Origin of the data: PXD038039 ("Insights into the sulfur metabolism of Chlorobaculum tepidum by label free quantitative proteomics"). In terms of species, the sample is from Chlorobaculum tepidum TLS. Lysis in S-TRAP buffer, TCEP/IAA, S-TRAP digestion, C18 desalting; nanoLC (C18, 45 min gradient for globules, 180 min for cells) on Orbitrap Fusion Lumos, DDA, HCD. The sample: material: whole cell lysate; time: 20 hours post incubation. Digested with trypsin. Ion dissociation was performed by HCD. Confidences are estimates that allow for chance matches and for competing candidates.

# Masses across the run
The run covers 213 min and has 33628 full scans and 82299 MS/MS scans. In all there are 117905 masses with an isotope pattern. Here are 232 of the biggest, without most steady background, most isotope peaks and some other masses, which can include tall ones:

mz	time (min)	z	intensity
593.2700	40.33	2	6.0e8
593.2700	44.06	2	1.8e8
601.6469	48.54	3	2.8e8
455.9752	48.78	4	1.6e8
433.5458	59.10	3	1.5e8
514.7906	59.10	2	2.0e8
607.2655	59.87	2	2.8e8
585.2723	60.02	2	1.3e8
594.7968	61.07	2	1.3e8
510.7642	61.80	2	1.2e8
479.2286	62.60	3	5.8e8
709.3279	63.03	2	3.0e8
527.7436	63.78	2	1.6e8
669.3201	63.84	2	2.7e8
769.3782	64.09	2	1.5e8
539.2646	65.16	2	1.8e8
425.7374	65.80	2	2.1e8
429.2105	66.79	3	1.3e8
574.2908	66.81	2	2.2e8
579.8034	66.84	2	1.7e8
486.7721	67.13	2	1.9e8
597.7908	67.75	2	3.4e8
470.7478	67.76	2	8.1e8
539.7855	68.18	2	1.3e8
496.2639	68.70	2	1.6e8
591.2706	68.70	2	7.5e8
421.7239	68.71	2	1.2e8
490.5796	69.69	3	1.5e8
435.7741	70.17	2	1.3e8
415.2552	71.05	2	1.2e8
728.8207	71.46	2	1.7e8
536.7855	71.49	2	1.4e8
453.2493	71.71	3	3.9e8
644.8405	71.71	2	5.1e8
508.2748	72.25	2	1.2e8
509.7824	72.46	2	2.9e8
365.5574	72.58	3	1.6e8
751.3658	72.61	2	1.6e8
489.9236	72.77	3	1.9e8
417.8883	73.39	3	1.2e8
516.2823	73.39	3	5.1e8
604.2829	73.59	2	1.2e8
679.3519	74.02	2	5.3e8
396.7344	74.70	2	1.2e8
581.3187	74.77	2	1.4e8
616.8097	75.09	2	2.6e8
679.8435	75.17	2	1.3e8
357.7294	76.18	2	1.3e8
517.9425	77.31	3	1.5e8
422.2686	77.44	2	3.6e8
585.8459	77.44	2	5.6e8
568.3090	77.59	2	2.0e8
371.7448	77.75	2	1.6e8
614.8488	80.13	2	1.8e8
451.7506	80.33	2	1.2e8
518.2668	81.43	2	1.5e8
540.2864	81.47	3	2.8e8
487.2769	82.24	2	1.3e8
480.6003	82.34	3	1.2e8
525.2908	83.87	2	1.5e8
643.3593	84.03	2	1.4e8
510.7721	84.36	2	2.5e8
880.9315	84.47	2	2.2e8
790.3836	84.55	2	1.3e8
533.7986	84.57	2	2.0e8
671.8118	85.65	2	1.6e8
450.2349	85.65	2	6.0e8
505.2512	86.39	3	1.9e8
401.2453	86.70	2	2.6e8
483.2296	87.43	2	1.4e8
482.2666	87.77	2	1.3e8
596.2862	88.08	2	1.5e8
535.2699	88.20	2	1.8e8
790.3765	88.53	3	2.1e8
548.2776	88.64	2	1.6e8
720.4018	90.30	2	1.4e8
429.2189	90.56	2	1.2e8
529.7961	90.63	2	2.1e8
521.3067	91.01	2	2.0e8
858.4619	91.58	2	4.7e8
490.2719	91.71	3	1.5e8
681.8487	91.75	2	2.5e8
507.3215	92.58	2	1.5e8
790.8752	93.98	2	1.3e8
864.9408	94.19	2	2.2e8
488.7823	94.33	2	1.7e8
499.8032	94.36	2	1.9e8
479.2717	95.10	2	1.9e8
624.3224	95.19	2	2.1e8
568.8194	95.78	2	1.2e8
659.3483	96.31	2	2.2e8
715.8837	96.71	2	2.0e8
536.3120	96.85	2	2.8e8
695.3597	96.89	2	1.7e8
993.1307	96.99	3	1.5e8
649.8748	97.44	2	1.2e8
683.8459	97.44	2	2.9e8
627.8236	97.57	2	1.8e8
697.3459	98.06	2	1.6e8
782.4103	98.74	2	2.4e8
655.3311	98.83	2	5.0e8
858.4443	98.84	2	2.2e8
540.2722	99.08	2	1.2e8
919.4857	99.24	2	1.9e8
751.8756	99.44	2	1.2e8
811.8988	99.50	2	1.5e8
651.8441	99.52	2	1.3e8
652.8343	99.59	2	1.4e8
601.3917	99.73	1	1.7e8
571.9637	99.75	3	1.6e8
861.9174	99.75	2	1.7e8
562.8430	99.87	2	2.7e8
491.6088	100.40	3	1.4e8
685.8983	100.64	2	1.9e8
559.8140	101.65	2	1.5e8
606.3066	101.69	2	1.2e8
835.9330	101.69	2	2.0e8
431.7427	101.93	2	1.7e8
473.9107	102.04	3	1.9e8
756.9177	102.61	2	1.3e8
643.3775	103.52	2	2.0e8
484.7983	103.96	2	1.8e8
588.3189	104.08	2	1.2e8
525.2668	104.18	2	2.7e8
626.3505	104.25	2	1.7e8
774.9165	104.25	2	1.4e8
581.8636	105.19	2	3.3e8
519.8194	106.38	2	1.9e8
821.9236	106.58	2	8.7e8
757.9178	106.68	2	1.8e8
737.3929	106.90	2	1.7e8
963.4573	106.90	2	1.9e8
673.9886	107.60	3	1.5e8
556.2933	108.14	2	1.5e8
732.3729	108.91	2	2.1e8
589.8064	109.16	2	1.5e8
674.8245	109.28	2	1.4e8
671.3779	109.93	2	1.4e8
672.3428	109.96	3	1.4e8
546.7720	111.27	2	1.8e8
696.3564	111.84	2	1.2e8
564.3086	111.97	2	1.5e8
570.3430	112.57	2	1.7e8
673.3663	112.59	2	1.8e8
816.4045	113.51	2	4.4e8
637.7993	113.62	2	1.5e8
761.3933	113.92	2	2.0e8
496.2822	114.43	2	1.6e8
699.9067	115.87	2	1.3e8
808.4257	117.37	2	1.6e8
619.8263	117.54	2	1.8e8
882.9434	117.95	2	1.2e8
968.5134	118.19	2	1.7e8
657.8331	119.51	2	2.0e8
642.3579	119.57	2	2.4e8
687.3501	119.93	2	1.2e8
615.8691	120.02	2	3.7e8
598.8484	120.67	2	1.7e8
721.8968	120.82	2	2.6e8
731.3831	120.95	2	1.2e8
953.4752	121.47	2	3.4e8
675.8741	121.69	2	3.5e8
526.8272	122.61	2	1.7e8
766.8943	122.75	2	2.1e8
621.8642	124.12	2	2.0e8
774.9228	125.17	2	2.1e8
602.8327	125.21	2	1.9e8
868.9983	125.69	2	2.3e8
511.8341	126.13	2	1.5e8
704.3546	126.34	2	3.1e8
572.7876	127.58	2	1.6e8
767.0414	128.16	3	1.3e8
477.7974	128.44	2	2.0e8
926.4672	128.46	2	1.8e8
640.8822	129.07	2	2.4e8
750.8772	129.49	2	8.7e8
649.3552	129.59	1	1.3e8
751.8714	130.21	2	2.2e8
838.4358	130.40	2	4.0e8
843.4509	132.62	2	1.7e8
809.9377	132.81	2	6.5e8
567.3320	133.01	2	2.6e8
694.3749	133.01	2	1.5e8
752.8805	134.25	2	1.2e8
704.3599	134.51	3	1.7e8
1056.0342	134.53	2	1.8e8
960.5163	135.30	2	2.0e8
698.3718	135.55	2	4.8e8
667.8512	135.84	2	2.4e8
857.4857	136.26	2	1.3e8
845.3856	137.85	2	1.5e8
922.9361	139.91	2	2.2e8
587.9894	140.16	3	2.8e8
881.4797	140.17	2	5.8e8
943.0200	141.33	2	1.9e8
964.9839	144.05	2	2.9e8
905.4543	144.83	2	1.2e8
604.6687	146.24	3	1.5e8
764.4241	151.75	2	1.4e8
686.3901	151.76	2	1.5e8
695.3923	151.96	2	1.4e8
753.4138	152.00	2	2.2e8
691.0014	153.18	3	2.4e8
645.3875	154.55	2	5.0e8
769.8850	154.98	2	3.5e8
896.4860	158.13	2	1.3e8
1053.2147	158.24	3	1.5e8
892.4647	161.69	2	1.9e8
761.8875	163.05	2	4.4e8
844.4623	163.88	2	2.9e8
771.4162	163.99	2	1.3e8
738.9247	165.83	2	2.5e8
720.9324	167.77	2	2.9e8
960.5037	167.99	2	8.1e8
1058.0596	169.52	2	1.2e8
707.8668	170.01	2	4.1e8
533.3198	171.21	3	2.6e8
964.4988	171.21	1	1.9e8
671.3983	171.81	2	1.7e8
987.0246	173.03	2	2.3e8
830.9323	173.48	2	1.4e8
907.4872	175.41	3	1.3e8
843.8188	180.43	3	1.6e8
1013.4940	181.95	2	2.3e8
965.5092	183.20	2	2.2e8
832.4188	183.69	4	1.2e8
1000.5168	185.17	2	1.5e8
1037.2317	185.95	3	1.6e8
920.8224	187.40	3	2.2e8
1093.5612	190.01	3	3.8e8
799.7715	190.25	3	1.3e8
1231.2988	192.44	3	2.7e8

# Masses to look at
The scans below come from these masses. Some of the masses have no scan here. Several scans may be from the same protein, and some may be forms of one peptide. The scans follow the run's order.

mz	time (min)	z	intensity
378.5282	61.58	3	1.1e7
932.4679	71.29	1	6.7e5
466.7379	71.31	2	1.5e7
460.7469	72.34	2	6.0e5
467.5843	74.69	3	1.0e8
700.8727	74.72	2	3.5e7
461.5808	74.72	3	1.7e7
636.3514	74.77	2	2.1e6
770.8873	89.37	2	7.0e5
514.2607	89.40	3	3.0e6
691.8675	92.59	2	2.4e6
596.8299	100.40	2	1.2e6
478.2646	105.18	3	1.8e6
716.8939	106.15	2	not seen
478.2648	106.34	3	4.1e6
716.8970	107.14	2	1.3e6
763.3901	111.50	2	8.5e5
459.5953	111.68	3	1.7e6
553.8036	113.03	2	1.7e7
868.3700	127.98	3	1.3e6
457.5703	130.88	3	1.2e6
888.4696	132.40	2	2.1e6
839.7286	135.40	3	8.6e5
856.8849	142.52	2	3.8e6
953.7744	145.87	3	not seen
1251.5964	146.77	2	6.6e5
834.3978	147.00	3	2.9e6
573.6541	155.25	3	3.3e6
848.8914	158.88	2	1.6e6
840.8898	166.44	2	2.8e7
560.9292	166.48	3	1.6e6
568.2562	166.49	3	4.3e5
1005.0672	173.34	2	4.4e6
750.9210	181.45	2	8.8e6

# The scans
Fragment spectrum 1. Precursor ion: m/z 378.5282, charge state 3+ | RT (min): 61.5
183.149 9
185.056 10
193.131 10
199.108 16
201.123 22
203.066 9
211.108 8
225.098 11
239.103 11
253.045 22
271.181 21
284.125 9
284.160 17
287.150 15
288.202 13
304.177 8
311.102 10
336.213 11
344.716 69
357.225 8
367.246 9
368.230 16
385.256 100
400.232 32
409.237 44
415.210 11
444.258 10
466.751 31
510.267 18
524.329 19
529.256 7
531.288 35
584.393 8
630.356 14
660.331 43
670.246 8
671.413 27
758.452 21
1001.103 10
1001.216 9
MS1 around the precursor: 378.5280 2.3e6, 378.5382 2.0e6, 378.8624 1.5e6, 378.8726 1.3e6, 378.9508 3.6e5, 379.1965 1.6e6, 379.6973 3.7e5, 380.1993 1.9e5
Candidate: NSDEFRPIR [99%]
Protein: Ornithine carbamoyltransferase (argF, Q8KDE2)
Fragment assignments: 288.202 y2+, 385.256 y3+, 193.131 y3++, 271.181 y4++, 344.716 y5++, 409.237 y6++, 466.751 y7++, 510.267 y8++, 367.246 y3-H2O+, 368.230 y3-NH3+, 524.329 y4-NH3+, 400.232 y6-H2O++, 185.056 b2-NH3+, 203.066 internal SD, 304.177 internal FR

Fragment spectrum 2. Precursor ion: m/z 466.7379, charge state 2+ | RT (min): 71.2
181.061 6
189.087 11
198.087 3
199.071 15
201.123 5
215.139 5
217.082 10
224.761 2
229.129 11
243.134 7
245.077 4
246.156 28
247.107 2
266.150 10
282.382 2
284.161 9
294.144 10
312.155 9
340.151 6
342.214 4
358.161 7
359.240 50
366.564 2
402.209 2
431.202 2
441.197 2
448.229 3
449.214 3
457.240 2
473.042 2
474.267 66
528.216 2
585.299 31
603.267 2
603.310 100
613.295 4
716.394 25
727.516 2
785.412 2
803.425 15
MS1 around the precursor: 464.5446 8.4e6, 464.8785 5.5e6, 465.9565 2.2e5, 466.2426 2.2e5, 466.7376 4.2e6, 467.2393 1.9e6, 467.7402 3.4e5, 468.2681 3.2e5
Candidate: ESIEDIAR [99%]
Protein: Ornithine carbamoyltransferase (argF, Q8KDE2)
Fragment assignments: 246.156 y2+, 359.240 y3+, 474.267 y4+, 603.310 y5+, 716.394 y6+, 803.425 y7+, 217.082 b2+, 229.129 y2-NH3+, 342.214 y3-NH3+, 457.240 y4-NH3+, 585.299 y5-H2O+, 785.412 y7-H2O+, 199.071 b2-H2O+, 312.155 b3-H2O+, 441.197 b4-H2O+, 189.087 a2+, 201.123 internal SI, 215.139 internal IE-CO, 243.134 internal IE, 245.077 internal ED, 340.151 internal IED-H2O, 358.161 internal IED

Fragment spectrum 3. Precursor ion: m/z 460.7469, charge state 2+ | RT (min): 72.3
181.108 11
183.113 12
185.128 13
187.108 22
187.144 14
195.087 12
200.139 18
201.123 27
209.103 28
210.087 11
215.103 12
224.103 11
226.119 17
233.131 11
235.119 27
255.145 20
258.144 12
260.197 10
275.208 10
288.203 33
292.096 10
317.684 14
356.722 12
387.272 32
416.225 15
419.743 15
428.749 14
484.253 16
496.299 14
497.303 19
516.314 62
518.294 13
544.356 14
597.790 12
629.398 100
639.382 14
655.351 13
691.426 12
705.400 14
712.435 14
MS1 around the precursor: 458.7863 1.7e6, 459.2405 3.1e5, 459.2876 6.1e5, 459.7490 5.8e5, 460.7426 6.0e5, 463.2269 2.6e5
Candidate: GSM(+15.99)LEVIR [99%]
Protein: Peptide ABC transporter, permease protein (CT1631, Q8KBZ9)
Fragment assignments: 288.203 y2+, 387.272 y3+, 516.314 y4+, 629.398 y5+, 292.096 b3+, 712.435 y6-CH4SO+, 428.749 p-CH4SO++

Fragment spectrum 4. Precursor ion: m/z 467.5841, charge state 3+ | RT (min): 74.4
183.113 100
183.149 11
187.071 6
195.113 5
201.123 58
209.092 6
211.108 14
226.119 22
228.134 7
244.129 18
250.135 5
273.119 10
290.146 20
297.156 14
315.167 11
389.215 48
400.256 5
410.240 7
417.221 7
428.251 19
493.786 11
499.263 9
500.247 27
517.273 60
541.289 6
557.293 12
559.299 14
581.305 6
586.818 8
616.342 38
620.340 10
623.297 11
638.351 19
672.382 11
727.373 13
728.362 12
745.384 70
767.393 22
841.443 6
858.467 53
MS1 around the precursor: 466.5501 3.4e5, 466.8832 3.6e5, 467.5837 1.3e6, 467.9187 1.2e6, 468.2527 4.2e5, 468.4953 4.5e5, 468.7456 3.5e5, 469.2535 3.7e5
Candidate: EVADKIEVQVDR [99%]
Protein: Glutamine synthetase (glnA, Q8KCK4)
Fragment assignments: 290.146 y2+, 389.215 y3+, 195.113 y3++, 517.273 y4+, 616.342 y5+, 745.384 y6+, 858.467 y7+, 493.786 y8++, 586.818 y10++, 273.119 y2-NH3+, 499.263 y4-H2O+, 500.247 y4-NH3+, 250.135 y4-H2O++, 727.373 y6-H2O+, 728.362 y6-NH3+, 841.443 y7-NH3+, 211.108 b2-H2O+, 638.351 b6-H2O+, 767.393 b7-H2O+, 201.123 a2+, 187.071 internal AD, 228.134 internal VQ, 244.129 internal DK, 315.167 internal ADK, 428.251 internal ADKI

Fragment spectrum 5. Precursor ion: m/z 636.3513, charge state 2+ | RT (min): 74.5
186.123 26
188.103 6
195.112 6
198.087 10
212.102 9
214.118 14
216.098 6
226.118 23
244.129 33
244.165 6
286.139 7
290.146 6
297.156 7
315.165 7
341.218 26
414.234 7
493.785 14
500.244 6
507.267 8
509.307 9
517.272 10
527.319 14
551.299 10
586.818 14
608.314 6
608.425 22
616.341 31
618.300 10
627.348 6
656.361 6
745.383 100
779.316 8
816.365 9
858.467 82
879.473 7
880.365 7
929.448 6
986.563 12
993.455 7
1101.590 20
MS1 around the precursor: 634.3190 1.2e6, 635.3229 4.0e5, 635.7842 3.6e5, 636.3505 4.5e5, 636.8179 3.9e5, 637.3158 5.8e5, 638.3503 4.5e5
Compared with scan 4, this peptide measures about 129.04 Da lighter. Shared peaks include that scan's y2+, y4+, y5+, y6+, y7+, y8++ and y10++.
Candidate: VADKIEVQVDR [99%]
Protein: Glutamine synthetase (glnA, Q8KCK4)
Fragment assignments: 290.146 y2+, 517.272 y4+, 616.341 y5+, 745.383 y6+, 858.467 y7+, 986.563 y8+, 493.785 y8++, 1101.590 y9+, 551.299 y9++, 586.818 y10++, 286.139 b3+, 414.234 b4+, 527.319 b5+, 656.361 b6+, 500.244 y4-NH3+, 509.307 b5-H2O+, 627.348 p-H2O++, 244.129 internal DK, 315.165 internal ADK

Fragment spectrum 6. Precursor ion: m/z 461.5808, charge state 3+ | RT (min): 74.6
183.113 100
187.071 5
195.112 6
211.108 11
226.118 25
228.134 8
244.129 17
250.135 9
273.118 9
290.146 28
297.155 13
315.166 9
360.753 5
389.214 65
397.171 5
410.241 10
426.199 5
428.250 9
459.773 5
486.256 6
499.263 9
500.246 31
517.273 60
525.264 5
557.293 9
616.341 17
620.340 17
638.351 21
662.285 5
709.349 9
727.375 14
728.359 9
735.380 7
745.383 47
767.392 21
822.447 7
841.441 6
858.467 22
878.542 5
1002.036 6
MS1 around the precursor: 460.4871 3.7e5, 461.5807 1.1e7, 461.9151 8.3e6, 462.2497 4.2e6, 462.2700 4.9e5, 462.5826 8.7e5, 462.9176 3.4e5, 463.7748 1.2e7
Against scan 4, the neutral mass is about 18.01 Da lighter. Recurring here: that scan's y2+, y3+, y3++, y4+, y5+, y6+ and y7+.
Candidate: (-18.01)-EVADKIEVQVDR [65%]
Protein: Glutamine synthetase (glnA, Q8KCK4), if the peptide is right
Fragment assignments: 290.146 y2+, 389.214 y3+, 195.112 y3++, 517.273 y4+, 616.341 y5+, 745.383 y6+, 858.467 y7+, 211.108 b2+, 397.171 b4+, 525.264 b5+, 638.351 b6+, 767.392 b7+, 273.118 y2-NH3+, 499.263 y4-H2O+, 500.246 y4-NH3+, 250.135 y4-H2O++, 727.375 y6-H2O+, 728.359 y6-NH3+, 841.441 y7-NH3+, 620.340 b6-H2O+, 183.113 a2+, 187.071 internal AD, 228.134 internal VQ, 244.129 internal DK, 315.166 internal ADK, 428.250 internal ADKI, 486.256 internal DKIE

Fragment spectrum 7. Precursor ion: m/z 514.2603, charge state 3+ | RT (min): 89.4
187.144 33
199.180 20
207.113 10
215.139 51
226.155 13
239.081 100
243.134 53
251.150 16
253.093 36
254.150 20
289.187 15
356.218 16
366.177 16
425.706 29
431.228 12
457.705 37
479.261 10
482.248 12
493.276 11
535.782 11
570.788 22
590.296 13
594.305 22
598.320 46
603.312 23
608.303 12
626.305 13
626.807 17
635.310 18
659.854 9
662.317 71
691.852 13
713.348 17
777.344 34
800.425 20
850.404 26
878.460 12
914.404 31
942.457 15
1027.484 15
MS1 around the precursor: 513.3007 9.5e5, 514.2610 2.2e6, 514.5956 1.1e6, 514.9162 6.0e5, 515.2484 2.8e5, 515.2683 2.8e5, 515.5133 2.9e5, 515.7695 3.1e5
Candidate: GTIEILHDPM(+15.99)EAAK [99%]
Protein: Ornithine carbamoyltransferase (argF, Q8KDE2)
Fragment assignments: 289.187 y3+, 662.317 y6+, 777.344 y7+, 914.404 y8+, 457.705 y8++, 1027.484 y9+, 570.788 y10++, 635.310 y11++, 691.852 y12++, 598.320 y6-CH4SO+, 713.348 y7-CH4SO+, 850.404 y8-CH4SO+, 425.706 y8-CH4SO++, 603.312 y11-CH4SO++, 626.305 y11-H2O++, 659.854 y12-CH4SO++, 254.150 b3-H2O+, 431.228 b8-H2O++, 356.218 internal IEI, 366.177 internal LHD, 479.261 internal ILHD, 493.276 internal EILH, 626.807 y11-H2O++ iso1

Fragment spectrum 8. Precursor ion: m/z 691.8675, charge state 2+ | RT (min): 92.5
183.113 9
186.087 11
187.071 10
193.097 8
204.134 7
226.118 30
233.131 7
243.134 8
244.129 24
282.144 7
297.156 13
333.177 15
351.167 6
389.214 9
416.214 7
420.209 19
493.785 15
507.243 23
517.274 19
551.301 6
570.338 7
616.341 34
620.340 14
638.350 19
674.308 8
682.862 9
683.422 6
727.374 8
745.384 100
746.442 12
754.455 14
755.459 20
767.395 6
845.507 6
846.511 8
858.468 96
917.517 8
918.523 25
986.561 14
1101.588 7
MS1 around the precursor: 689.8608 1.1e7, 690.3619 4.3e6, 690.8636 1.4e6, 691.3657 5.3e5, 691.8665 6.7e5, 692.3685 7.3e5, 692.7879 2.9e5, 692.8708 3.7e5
Against scan 4, this peptide measures about 18.01 Da lighter. The peaks in common include scan 4's y3+, y4+, y5+, y6+, y7+ and y8++.
Candidate: (-18.01)-EVADKIEVQVDR [75%]
Protein: Glutamine synthetase (glnA, Q8KCK4), if the peptide is right
Fragment assignments: 389.214 y3+, 517.274 y4+, 616.341 y5+, 745.384 y6+, 858.468 y7+, 986.561 y8+, 493.785 y8++, 1101.588 y9+, 551.301 y9++, 282.144 b3+, 638.350 b6+, 767.395 b7+, 727.374 y6-H2O+, 193.097 b2-H2O+, 620.340 b6-H2O+, 183.113 a2+, 682.862 p-H2O++, 187.071 internal AD, 243.134 internal IE, 244.129 internal DK

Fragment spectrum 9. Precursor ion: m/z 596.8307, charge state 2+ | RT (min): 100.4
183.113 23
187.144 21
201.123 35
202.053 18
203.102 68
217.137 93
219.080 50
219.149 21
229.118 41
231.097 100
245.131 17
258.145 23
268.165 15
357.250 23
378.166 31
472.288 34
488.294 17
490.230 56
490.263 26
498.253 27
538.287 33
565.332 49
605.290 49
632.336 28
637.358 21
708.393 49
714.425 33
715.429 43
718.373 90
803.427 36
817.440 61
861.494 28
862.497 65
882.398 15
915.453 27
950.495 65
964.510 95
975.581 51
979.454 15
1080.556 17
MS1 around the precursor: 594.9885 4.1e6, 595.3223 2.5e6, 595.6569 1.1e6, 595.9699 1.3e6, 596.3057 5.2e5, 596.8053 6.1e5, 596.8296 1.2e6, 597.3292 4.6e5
Candidate: AM(+15.99)IFNKPSLR [75%]
Protein: Ornithine carbamoyltransferase (argF, Q8KDE2), if the peptide is right
Fragment assignments: 472.288 y4+, 714.425 y6+, 861.494 y7+, 219.080 b2+, 268.165 b3-CH4SO+

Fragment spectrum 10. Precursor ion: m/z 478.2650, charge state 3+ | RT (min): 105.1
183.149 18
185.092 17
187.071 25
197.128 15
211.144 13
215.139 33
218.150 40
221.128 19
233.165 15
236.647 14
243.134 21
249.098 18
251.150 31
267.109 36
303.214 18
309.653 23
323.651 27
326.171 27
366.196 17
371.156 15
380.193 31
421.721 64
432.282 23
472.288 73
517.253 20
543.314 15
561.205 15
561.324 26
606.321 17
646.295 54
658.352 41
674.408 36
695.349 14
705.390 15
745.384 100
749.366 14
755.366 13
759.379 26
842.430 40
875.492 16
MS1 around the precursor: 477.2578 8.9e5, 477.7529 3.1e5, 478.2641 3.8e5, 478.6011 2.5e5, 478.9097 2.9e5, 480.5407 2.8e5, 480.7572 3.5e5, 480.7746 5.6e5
Candidate: LHEHEIIETLAK [99%]
Protein: Ornithine carbamoyltransferase (argF, Q8KDE2)
Fragment assignments: 218.150 y2+, 432.282 y4+, 561.324 y5+, 674.408 y6+, 251.150 b2+, 380.193 b3+, 517.253 b4+, 646.295 b5+, 323.651 b5++, 759.379 b6+, 543.314 y5-H2O+

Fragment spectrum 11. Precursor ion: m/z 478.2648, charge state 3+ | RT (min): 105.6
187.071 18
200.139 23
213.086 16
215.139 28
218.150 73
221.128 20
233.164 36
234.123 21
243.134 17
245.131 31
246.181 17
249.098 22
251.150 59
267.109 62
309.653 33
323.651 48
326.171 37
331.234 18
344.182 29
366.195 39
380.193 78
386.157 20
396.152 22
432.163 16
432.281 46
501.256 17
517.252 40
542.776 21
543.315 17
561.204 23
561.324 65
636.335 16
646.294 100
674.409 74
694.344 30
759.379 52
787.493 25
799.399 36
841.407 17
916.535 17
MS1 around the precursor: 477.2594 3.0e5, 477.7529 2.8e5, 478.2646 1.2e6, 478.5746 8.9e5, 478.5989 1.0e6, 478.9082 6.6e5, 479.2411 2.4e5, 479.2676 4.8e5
Same precursor as scan 10. Recurring here: that scan's b4+, b5+, b5++, b6+, y2+, y4+, y5+ and y6+.
Candidate: LHEHEIIETLAK [99%]
Protein: Ornithine carbamoyltransferase (argF, Q8KDE2)
Fragment assignments: 218.150 y2+, 331.234 y3+, 432.281 y4+, 561.324 y5+, 674.409 y6+, 787.493 y7+, 916.535 y8+, 251.150 b2+, 380.193 b3+, 517.252 b4+, 646.294 b5+, 323.651 b5++, 759.379 b6+, 501.256 b8++, 200.139 y2-H2O+, 543.315 y5-H2O+, 542.776 b9-H2O++, 215.139 internal TL, 243.134 internal EI, 249.098 internal HE-H2O, 267.109 internal HE, 326.171 internal IET-H2O, 344.182 internal IET, 396.152 internal EHE

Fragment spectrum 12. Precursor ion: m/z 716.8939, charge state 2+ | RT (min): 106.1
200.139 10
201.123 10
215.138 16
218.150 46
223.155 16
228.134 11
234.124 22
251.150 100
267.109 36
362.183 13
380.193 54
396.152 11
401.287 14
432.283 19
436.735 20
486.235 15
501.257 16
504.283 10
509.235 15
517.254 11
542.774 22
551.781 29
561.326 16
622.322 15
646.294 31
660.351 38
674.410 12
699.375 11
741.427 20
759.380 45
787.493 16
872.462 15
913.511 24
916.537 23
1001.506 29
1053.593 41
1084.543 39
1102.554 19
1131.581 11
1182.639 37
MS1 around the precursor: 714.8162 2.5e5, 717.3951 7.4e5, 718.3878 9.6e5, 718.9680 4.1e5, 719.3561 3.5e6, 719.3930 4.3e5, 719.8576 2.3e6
Same neutral mass as scan 10, in a different charge state. The peaks in common include scan 10's b3+, b4+, b5+, b6+, y2+, y4+, y5+ and y6+.
Candidate: LHEHEIIETLAK [99%]
Protein: Ornithine carbamoyltransferase (argF, Q8KDE2)
Fragment assignments: 218.150 y2+, 432.283 y4+, 561.326 y5+, 674.410 y6+, 787.493 y7+, 916.537 y8+, 1053.593 y9+, 1182.639 y10+, 660.351 y11++, 251.150 b2+, 380.193 b3+, 517.254 b4+, 646.294 b5+, 759.380 b6+, 872.462 b7+, 436.735 b7++, 1001.506 b8+, 501.257 b8++, 1102.554 b9+, 551.781 b9++, 200.139 y2-H2O+, 201.123 y2-NH3+, 362.183 b3-H2O+, 1084.543 b9-H2O+, 542.774 b9-H2O++, 223.155 a2+, 215.138 internal TL, 267.109 internal HE, 396.152 internal EHE, 509.235 internal EHEI

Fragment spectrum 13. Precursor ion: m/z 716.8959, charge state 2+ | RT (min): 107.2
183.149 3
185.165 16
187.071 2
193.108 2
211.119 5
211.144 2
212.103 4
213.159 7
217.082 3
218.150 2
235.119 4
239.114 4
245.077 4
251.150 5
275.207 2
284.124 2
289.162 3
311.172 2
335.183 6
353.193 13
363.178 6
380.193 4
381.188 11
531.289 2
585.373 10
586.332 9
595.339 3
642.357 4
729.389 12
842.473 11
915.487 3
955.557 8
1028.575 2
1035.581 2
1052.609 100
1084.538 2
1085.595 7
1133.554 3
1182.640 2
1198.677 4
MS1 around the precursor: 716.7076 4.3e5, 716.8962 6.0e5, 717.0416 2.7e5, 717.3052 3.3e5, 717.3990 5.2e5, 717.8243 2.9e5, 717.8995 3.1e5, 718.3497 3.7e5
Same precursor as scan 12. Shared peaks include scan 12's b2+, b3+, y2+ and y10+.
Candidate: LHEHEIIETLAK [90%]
Protein: Ornithine carbamoyltransferase (argF, Q8KDE2)
Fragment assignments: 218.150 y2+, 1182.640 y10+, 251.150 b2+, 380.193 b3+, 1035.581 y9-H2O+, 1084.538 b9-H2O+

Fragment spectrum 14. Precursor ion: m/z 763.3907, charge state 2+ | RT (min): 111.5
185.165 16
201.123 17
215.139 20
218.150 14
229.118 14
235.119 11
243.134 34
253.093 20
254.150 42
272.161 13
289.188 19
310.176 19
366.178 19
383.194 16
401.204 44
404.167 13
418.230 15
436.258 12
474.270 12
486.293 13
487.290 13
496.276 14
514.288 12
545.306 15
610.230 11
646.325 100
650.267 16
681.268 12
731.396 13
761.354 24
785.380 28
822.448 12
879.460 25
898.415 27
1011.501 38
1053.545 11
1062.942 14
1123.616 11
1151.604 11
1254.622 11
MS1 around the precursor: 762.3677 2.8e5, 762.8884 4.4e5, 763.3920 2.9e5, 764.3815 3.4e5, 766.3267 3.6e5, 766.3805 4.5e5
Candidate: GTIEILHDPMEAAK isolated at M+1 [99%]
Protein: Ornithine carbamoyltransferase (argF, Q8KDE2)
Fragment assignments: 218.150 y2+, 289.188 y3+, 418.230 y4+, 646.325 y6+, 761.354 y7+, 898.415 y8+, 1011.501 y9+, 272.161 b3+, 401.204 b4+, 514.288 b5+, 879.460 b8+, 201.123 y2-NH3+, 254.150 b3-H2O+, 383.194 b4-H2O+, 496.276 b5-H2O+, 486.293 a5+, 215.139 internal TI, 243.134 internal IE, 253.093 internal HD, 366.178 internal LHD

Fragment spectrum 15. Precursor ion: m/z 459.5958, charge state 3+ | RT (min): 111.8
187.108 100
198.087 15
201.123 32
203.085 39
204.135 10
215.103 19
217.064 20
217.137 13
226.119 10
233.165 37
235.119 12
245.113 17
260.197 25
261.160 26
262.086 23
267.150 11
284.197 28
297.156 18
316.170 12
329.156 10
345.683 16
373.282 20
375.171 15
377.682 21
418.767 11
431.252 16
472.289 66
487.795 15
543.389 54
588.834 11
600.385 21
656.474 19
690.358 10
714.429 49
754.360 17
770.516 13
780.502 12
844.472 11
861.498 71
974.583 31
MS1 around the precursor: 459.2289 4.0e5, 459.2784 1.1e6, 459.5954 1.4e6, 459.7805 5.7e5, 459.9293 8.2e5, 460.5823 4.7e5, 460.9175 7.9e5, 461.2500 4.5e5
Candidate: TVAMIFNKPSLR [99%]
Protein: Ornithine carbamoyltransferase (argF, Q8KDE2)
Fragment assignments: 472.289 y4+, 600.385 y5+, 714.429 y6+, 861.498 y7+, 431.252 y7++, 974.583 y8+, 487.795 y8++, 588.834 y10++, 201.123 b2+, 844.472 y7-NH3+, 316.170 internal AMI
Probably mixed in: M(+15.99)NIGILLK (2+), giving 260.197 y2+, 262.086 b2+, 373.282 y3+, 375.171 b3+, 543.389 y5+, 656.474 y6+, 770.516 y7+

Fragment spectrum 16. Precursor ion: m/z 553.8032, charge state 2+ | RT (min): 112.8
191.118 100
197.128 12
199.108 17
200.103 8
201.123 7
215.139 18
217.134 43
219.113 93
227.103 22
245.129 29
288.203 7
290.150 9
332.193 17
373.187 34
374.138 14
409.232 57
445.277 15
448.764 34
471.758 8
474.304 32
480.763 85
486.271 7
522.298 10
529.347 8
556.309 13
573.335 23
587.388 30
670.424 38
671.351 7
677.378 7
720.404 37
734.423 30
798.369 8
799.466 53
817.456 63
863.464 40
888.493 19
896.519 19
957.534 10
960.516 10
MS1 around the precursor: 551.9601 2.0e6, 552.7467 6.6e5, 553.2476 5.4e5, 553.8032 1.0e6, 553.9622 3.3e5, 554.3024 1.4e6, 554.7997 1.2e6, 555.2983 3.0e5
Candidate: AFAPFQINAK [99%]
Protein: Ornithine carbamoyltransferase (argF, Q8KDE2)
Fragment assignments: 332.193 y3+, 445.277 y4+, 573.335 y5+, 720.404 y6+, 817.456 y7+, 409.232 y7++, 888.493 y8+, 219.113 b2+, 290.150 b3+, 201.123 y2-NH3+, 556.309 y5-NH3+, 191.118 a2+, 373.187 internal PFQ, 486.271 internal PFQI, 671.351 internal PFQINA
Probably mixed in: FPEM(+15.99)ISVLR (2+), giving 245.129 b2+, 288.203 y2+, 474.304 y4+, 587.388 y5+, 734.423 y6+, 863.464 y7+, 960.516 y8+

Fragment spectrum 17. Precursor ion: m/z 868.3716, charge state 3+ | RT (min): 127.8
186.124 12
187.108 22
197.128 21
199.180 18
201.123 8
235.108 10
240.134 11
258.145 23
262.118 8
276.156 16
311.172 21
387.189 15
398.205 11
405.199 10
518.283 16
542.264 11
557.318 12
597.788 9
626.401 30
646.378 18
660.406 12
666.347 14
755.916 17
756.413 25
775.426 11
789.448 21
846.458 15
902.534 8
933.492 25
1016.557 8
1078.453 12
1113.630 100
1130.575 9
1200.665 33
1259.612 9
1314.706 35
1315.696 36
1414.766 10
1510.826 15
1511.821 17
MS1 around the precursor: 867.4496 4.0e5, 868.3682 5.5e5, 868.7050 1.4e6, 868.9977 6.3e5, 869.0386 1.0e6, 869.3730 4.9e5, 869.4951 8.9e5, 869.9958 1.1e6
Candidate: (-17.03)-QADVLYTDVWTSM(+15.99)GQEEEM(+15.99)AER [25%]
Protein: Ornithine carbamoyltransferase (argF, Q8KDE2), if the peptide is right
Fragment assignments: none
Probably mixed in: IIPVNSPNIESVTVVR (2+), giving 660.406 y6+, 789.448 y7+, 902.534 y8+, 1113.630 y10+, 1200.665 y11+, 1314.706 y12+, 1510.826 y14+

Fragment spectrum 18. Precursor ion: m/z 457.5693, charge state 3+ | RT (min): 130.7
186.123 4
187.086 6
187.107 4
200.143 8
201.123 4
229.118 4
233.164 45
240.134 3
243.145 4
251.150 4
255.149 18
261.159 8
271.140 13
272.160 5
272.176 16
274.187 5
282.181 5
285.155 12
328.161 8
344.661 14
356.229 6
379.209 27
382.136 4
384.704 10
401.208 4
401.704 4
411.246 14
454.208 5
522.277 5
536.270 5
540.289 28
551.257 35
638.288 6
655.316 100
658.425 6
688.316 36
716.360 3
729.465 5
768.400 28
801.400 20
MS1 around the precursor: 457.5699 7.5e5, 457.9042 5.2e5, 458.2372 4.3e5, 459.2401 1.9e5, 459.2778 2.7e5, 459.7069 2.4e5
Candidate: WLGNVLHGDFGR [90%]
Protein: Peptide ABC transporter, permease protein (CT1631, Q8KBZ9)
Fragment assignments: 379.209 y3+, 551.257 y5+, 688.316 y6+, 344.661 y6++, 801.400 y7+, 401.208 y7++, 536.270 y10++, 454.208 b4-NH3+, 272.176 a2+, 271.140 internal GNV, 285.155 internal LGN

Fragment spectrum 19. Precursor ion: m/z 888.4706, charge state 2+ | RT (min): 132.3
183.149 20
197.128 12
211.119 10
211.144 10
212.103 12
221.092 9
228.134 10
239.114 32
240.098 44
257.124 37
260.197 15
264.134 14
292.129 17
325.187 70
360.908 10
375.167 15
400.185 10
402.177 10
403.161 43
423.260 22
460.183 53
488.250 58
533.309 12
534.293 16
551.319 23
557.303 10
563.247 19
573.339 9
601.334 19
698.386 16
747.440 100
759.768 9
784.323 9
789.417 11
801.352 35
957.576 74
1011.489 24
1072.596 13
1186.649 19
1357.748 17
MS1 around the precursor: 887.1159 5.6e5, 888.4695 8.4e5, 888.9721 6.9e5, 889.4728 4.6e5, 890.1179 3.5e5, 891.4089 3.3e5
Candidate: QQYGLNDPLPVQYIK [99%]
Protein: Peptide ABC transporter, permease protein (CT1631, Q8KBZ9)
Fragment assignments: 260.197 y2+, 423.260 y3+, 551.319 y4+, 747.440 y6+, 957.576 y8+, 1072.596 y9+, 1186.649 y10+, 257.124 b2+, 533.309 y4-H2O+, 534.293 y4-NH3+, 239.114 b2-H2O+, 240.098 b2-NH3+, 402.177 b3-H2O+, 403.161 b3-NH3+, 460.183 b4-NH3+, 801.352 b7-H2O+, 1011.489 b9-H2O+, 183.149 internal PL-CO, 197.128 internal PV, 211.144 internal PL, 221.092 internal YG, 228.134 internal LN, 264.134 internal QY-CO, 292.129 internal QY, 325.187 internal PVQ, 400.185 internal GLND, 488.250 internal PVQY, 601.334 internal PVQYI, 698.386 internal PLPVQY

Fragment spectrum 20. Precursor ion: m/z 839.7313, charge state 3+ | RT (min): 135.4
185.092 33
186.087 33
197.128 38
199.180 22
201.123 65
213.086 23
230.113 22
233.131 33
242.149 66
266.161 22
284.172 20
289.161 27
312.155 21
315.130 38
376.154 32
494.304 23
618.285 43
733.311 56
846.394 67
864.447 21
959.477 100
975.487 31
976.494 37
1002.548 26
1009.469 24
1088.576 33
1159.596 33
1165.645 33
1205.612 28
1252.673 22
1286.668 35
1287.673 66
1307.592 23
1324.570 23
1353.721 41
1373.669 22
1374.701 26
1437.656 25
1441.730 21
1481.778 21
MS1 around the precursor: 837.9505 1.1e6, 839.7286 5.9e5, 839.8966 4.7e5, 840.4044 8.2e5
Candidate: GQEISAEVM(+15.99)DGPQSIIIDEAENR [90%]
Protein: Ornithine carbamoyltransferase (argF, Q8KDE2)
Fragment assignments: 289.161 y2+, 618.285 y5+, 733.311 y6+, 846.394 y7+, 959.477 y8+, 1159.596 y10+, 1441.730 y13+, 186.087 b2+, 315.130 b3+, 376.154 internal EVM(+15.99)

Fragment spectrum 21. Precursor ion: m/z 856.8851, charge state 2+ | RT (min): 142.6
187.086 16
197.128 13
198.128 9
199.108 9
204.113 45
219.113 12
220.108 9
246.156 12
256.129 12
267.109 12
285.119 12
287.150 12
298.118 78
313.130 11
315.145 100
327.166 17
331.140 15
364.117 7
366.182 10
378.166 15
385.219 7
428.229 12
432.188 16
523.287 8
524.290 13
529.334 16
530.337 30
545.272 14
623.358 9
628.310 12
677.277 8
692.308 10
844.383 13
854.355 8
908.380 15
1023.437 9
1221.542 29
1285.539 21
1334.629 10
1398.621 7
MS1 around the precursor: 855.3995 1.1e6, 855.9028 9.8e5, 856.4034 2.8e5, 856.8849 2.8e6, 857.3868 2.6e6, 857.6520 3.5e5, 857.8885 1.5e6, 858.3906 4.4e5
Candidate: WQLPTYSEM(+31.99)LFEH [35%]
Protein: Glutamine synthetase (glnA, Q8KCK4), if the peptide is right
Fragment assignments: 285.119 y2+, 432.188 y3+, 545.272 y4+, 1285.539 y10+, 1398.621 y11+, 315.145 b2+, 428.229 b3+, 267.109 y2-H2O+, 298.118 b2-NH3+, 287.150 a2+, 199.108 internal PT

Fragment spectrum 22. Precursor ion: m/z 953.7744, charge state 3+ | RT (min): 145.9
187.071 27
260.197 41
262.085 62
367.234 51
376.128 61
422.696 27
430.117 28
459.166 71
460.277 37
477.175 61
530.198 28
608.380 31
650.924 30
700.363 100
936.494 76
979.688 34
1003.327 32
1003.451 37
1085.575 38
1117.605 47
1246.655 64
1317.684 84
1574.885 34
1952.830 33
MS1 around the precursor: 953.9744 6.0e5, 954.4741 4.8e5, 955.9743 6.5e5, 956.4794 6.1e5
Candidate: unknown
Seems to contain ions of: M(+15.99)NNTIAESVDLATAIAEK (2+), giving 262.085 b2+, 376.128 b3+, 460.277 y4+, 477.175 b4+, 1117.605 y11+, 1246.655 y12+, 1317.684 y13+

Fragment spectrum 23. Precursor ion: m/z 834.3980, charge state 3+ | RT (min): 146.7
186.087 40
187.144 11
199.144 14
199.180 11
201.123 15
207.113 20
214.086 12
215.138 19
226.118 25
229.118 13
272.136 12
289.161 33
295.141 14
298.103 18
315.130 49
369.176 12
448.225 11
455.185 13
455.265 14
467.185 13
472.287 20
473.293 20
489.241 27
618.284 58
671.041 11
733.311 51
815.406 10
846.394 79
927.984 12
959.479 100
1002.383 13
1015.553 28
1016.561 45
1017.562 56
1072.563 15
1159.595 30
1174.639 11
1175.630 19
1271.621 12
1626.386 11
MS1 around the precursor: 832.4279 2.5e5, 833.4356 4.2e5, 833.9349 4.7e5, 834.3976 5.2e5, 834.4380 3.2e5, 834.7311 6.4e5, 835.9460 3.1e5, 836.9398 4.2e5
Compared with scan 20, this peptide measures about 16.00 Da lighter. Shared peaks include scan 20's b2+, b3+, y2+, y5+, y6+, y7+, y8+ and y10+.
Candidate: GQEISAEVMDGPQSIIIDEAENR [90%]
Protein: Ornithine carbamoyltransferase (argF, Q8KDE2)
Fragment assignments: 289.161 y2+, 489.241 y4+, 618.284 y5+, 733.311 y6+, 846.394 y7+, 959.479 y8+, 1072.563 y9+, 1159.595 y10+, 186.087 b2+, 315.130 b3+, 272.136 y2-NH3+, 298.103 b3-NH3+, 201.123 internal IS, 226.118 internal PQ, 229.118 internal EV

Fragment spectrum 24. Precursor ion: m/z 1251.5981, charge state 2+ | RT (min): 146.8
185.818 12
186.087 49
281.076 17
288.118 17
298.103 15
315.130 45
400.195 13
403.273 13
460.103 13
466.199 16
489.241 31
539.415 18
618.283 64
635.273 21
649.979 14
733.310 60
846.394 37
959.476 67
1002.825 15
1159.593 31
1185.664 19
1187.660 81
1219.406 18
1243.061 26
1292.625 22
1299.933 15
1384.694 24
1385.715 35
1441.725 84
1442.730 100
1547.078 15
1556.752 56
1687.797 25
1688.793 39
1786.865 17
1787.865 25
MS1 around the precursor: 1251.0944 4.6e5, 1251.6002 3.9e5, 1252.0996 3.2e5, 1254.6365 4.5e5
Candidate: GQEISAEVMDGPQSIIIDEAENR isolated at M+1 [99%]
Protein: Ornithine carbamoyltransferase (argF, Q8KDE2)
Fragment assignments: 489.241 y4+, 618.283 y5+, 733.310 y6+, 846.394 y7+, 959.476 y8+, 1159.593 y10+, 1384.694 y12+, 1441.725 y13+, 1556.752 y14+, 1687.797 y15+, 1786.865 y16+, 186.087 b2+, 315.130 b3+, 400.195 y3-H2O+, 298.103 b3-NH3+, 288.118 internal SAE, 1442.730 y13+ iso1, 1688.793 y15+ iso1, 1787.865 y16+ iso1

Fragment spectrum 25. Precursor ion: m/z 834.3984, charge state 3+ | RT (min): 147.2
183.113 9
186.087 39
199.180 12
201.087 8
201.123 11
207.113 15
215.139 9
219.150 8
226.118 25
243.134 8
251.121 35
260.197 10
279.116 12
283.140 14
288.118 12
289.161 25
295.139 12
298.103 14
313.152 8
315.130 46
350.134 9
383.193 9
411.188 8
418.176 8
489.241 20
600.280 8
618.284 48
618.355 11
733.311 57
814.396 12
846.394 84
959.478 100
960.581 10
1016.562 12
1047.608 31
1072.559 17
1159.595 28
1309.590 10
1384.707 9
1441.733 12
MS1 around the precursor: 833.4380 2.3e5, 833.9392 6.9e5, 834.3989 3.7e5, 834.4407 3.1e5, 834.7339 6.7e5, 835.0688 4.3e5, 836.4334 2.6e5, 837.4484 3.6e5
The same precursor as scan 23. Recurring here: scan 23's y2+, y4+, y5+, y6+, y7+, y8+, y9+ and y10+.
Candidate: GQEISAEVMDGPQSIIIDEAENR [99%]
Protein: Ornithine carbamoyltransferase (argF, Q8KDE2)
Fragment assignments: 289.161 y2+, 489.241 y4+, 618.284 y5+, 733.311 y6+, 846.394 y7+, 959.478 y8+, 1072.559 y9+, 1159.595 y10+, 1384.707 y12+, 1441.733 y13+, 186.087 b2+, 315.130 b3+, 814.396 b8+, 298.103 b3-NH3+, 411.188 b4-NH3+, 183.113 internal IS-H2O, 201.087 internal AE, 201.123 internal IS, 215.139 internal EI-CO, 226.118 internal PQ, 243.134 internal EI, 283.140 internal GPQ, 288.118 internal SAE, 295.139 internal PQS-H2O, 313.152 internal PQS

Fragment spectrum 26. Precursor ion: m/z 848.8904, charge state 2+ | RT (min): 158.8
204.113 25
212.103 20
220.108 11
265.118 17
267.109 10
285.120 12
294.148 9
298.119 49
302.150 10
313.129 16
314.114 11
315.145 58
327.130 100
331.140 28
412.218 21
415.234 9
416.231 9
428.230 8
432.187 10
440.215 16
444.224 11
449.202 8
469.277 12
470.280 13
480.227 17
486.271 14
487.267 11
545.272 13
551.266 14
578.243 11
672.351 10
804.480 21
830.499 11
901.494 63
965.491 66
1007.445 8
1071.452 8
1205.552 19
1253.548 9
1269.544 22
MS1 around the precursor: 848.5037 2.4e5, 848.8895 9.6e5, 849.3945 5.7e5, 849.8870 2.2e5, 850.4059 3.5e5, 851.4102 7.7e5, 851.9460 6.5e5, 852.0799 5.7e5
Candidate: WQLPTYSEM(+15.99)LFEH [99%]
Protein: Glutamine synthetase (glnA, Q8KCK4)
Fragment assignments: 285.120 y2+, 432.187 y3+, 545.272 y4+, 1071.452 y8+, 1269.544 y10+, 315.145 b2+, 428.230 b3+, 267.109 y2-H2O+, 1007.445 y8-CH4SO+, 1205.552 y10-CH4SO+, 298.119 b2-NH3+, 449.202 internal PTYS, 578.243 internal PTYSE

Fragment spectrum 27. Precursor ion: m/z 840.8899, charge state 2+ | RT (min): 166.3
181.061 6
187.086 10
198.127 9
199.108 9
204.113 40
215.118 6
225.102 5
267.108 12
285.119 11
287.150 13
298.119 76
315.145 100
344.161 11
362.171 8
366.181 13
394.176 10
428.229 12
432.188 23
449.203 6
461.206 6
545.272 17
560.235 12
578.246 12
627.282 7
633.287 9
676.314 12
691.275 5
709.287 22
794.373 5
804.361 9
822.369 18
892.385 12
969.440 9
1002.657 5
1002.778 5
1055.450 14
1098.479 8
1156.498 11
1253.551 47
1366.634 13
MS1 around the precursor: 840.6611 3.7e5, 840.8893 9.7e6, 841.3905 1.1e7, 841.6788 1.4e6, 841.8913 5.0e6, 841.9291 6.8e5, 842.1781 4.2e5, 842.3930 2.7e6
Relative to scan 26, the neutral mass is about 16.00 Da lighter. The peaks in common include scan 26's b2+, b3+, y2+, y3+ and y4+. Moved by the same mass: scan 26's y8+ to 1055.450, y10+ to 1253.551.
Candidate: WQLPTYSEMLFEH [99%]
Protein: Glutamine synthetase (glnA, Q8KCK4)
Fragment assignments: 285.119 y2+, 432.188 y3+, 545.272 y4+, 676.314 y5+, 892.385 y7+, 1055.450 y8+, 1156.498 y9+, 1253.551 y10+, 627.282 y10++, 1366.634 y11+, 315.145 b2+, 428.229 b3+, 267.108 y2-H2O+, 394.176 y6-H2O++, 298.119 b2-NH3+, 287.150 a2+, 199.108 internal PT, 344.161 internal PTY-H2O, 362.171 internal PTY, 449.203 internal PTYS, 461.206 internal SEML, 578.246 internal PTYSE, 709.287 internal PTYSEM

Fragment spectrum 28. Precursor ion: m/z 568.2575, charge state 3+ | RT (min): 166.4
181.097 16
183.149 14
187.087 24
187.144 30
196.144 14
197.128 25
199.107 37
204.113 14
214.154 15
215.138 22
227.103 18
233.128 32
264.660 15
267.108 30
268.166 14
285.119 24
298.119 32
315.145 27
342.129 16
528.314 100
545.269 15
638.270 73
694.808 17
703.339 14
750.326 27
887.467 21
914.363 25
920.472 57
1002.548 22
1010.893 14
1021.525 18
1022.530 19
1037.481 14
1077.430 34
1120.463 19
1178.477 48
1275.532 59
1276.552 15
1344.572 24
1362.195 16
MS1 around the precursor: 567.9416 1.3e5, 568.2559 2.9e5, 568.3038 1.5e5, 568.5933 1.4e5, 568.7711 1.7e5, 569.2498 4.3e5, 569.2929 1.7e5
Compared with scan 27, the neutral mass is about 21.99 Da heavier. Recurring here: scan 27's b2+, y2+ and y4+. Moved by the same mass, divided by the ion's charge: scan 27's y7+ to 914.363, y8+ to 1077.430, y9+ to 1178.477, y10+ to 1275.532, y10++ to 638.270.
Candidate: WQLPTYSEMLFEH and a sodium ion in place of a proton (+21.982 Da), position not fixed by the fragments [90%]
Protein: Glutamine synthetase (glnA, Q8KCK4)
Fragment assignments: 285.119 y2+, 545.269 y4+, 914.363 y7+, 1077.430 y8+, 1178.477 y9+, 1275.532 y10+, 638.270 y10++, 694.808 y11++, 315.145 b2+, 267.108 y2-H2O+, 750.326 y12-NH3++, 298.119 b2-NH3+

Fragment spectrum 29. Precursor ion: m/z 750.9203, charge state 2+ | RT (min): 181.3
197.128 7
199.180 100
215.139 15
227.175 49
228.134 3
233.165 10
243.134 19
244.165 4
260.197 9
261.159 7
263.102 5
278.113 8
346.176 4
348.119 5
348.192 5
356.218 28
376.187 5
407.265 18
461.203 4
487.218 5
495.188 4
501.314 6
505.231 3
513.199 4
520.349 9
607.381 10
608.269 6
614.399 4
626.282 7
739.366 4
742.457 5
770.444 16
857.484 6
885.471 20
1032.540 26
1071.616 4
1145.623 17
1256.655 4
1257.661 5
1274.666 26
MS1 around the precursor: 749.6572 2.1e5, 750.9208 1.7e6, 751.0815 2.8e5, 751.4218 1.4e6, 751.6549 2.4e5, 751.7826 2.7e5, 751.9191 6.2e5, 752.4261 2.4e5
Candidate: IIELFDYSLFIK [99%]
Protein: Ornithine carbamoyltransferase (argF, Q8KDE2)
Fragment assignments: 260.197 y2+, 407.265 y3+, 520.349 y4+, 607.381 y5+, 770.444 y6+, 885.471 y7+, 1032.540 y8+, 1145.623 y9+, 1274.666 y10+, 227.175 b2+, 356.218 b3+, 1256.655 y10-H2O+, 199.180 a2+, 215.139 internal IE-CO, 233.165 internal LF-CO, 243.134 internal IE, 261.159 internal LF, 263.102 internal FD, 348.192 internal SLF, 376.187 internal LFD, 505.231 internal ELFD, 513.199 internal FDYS, 1257.661 y10-H2O+ iso1

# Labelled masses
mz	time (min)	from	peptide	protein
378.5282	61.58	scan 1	NSDEFRPIR	argF
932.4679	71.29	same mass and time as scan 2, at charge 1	ESIEDIAR	argF
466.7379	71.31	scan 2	ESIEDIAR	argF
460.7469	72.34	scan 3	GSM(+15.99)LEVIR	Peptide ABC transporter, permease protein (Q8KBZ9)
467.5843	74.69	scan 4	EVADKIEVQVDR	glnA
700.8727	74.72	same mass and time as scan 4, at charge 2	EVADKIEVQVDR	glnA
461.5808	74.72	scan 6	(-18.01)-EVADKIEVQVDR (uncertain)	glnA, if the peptide is right
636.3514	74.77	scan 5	VADKIEVQVDR	glnA
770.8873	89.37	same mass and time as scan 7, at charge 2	GTIEILHDPM(+15.99)EAAK	argF
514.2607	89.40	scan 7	GTIEILHDPM(+15.99)EAAK	argF
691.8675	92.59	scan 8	(-18.01)-EVADKIEVQVDR (uncertain)	glnA, if the peptide is right
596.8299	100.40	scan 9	AM(+15.99)IFNKPSLR (uncertain)	argF, if the peptide is right
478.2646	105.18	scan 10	LHEHEIIETLAK	argF
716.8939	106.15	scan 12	LHEHEIIETLAK	argF
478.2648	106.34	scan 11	LHEHEIIETLAK	argF
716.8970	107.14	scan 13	LHEHEIIETLAK	argF
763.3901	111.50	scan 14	GTIEILHDPMEAAK isolated at M+1	argF
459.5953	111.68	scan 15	TVAMIFNKPSLR	argF
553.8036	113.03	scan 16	AFAPFQINAK	argF
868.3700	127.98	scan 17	(-17.03)-QADVLYTDVWTSM(+15.99)GQEEEM(+15.99)AER (only a guess)	argF, if the peptide is right
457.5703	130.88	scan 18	WLGNVLHGDFGR	Peptide ABC transporter, permease protein (Q8KBZ9)
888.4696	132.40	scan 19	QQYGLNDPLPVQYIK	Peptide ABC transporter, permease protein (Q8KBZ9)
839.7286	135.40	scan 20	GQEISAEVM(+15.99)DGPQSIIIDEAENR	argF
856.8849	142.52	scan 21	WQLPTYSEM(+31.99)LFEH (only a guess)	glnA, if the peptide is right
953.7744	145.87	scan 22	no label	-
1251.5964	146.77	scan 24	GQEISAEVMDGPQSIIIDEAENR isolated at M+1	argF
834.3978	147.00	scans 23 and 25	GQEISAEVMDGPQSIIIDEAENR	argF
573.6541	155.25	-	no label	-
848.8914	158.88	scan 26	WQLPTYSEM(+15.99)LFEH	glnA
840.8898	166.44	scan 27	WQLPTYSEMLFEH	glnA
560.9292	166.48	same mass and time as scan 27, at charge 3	WQLPTYSEMLFEH	glnA
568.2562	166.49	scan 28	WQLPTYSEMLFEH with a sodium ion in place of a proton (+21.982 Da) (unlocalised)	glnA
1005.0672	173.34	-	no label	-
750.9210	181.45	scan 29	IIELFDYSLFIK	argF

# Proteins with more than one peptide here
- Scans 1, 2, 7, 10, 11, 12, 13, 14, 15, 16, 20, 23, 24, 25 and 29: 8 peptides of Ornithine carbamoyltransferase (argF, Q8KDE2). These scans cover residues 26-37, 45-53, 56-67, 97-104, 117-128, 214-227, 252-261 and 281-303 of its 338 residues. Scans 9 and 17 may belong here too.
- Scans 3, 18 and 19: 3 peptides of Peptide ABC transporter, permease protein (CT1631, Q8KBZ9). These scans cover residues 53-79 and 210-217 of its 321 residues.
- Scans 4, 5, 26, 27 and 28: 3 peptides of Glutamine synthetase (glnA, Q8KCK4). These scans cover residues 688-699 and 702-714 of its 714 residues. Scans 6, 8 and 21 may belong here too.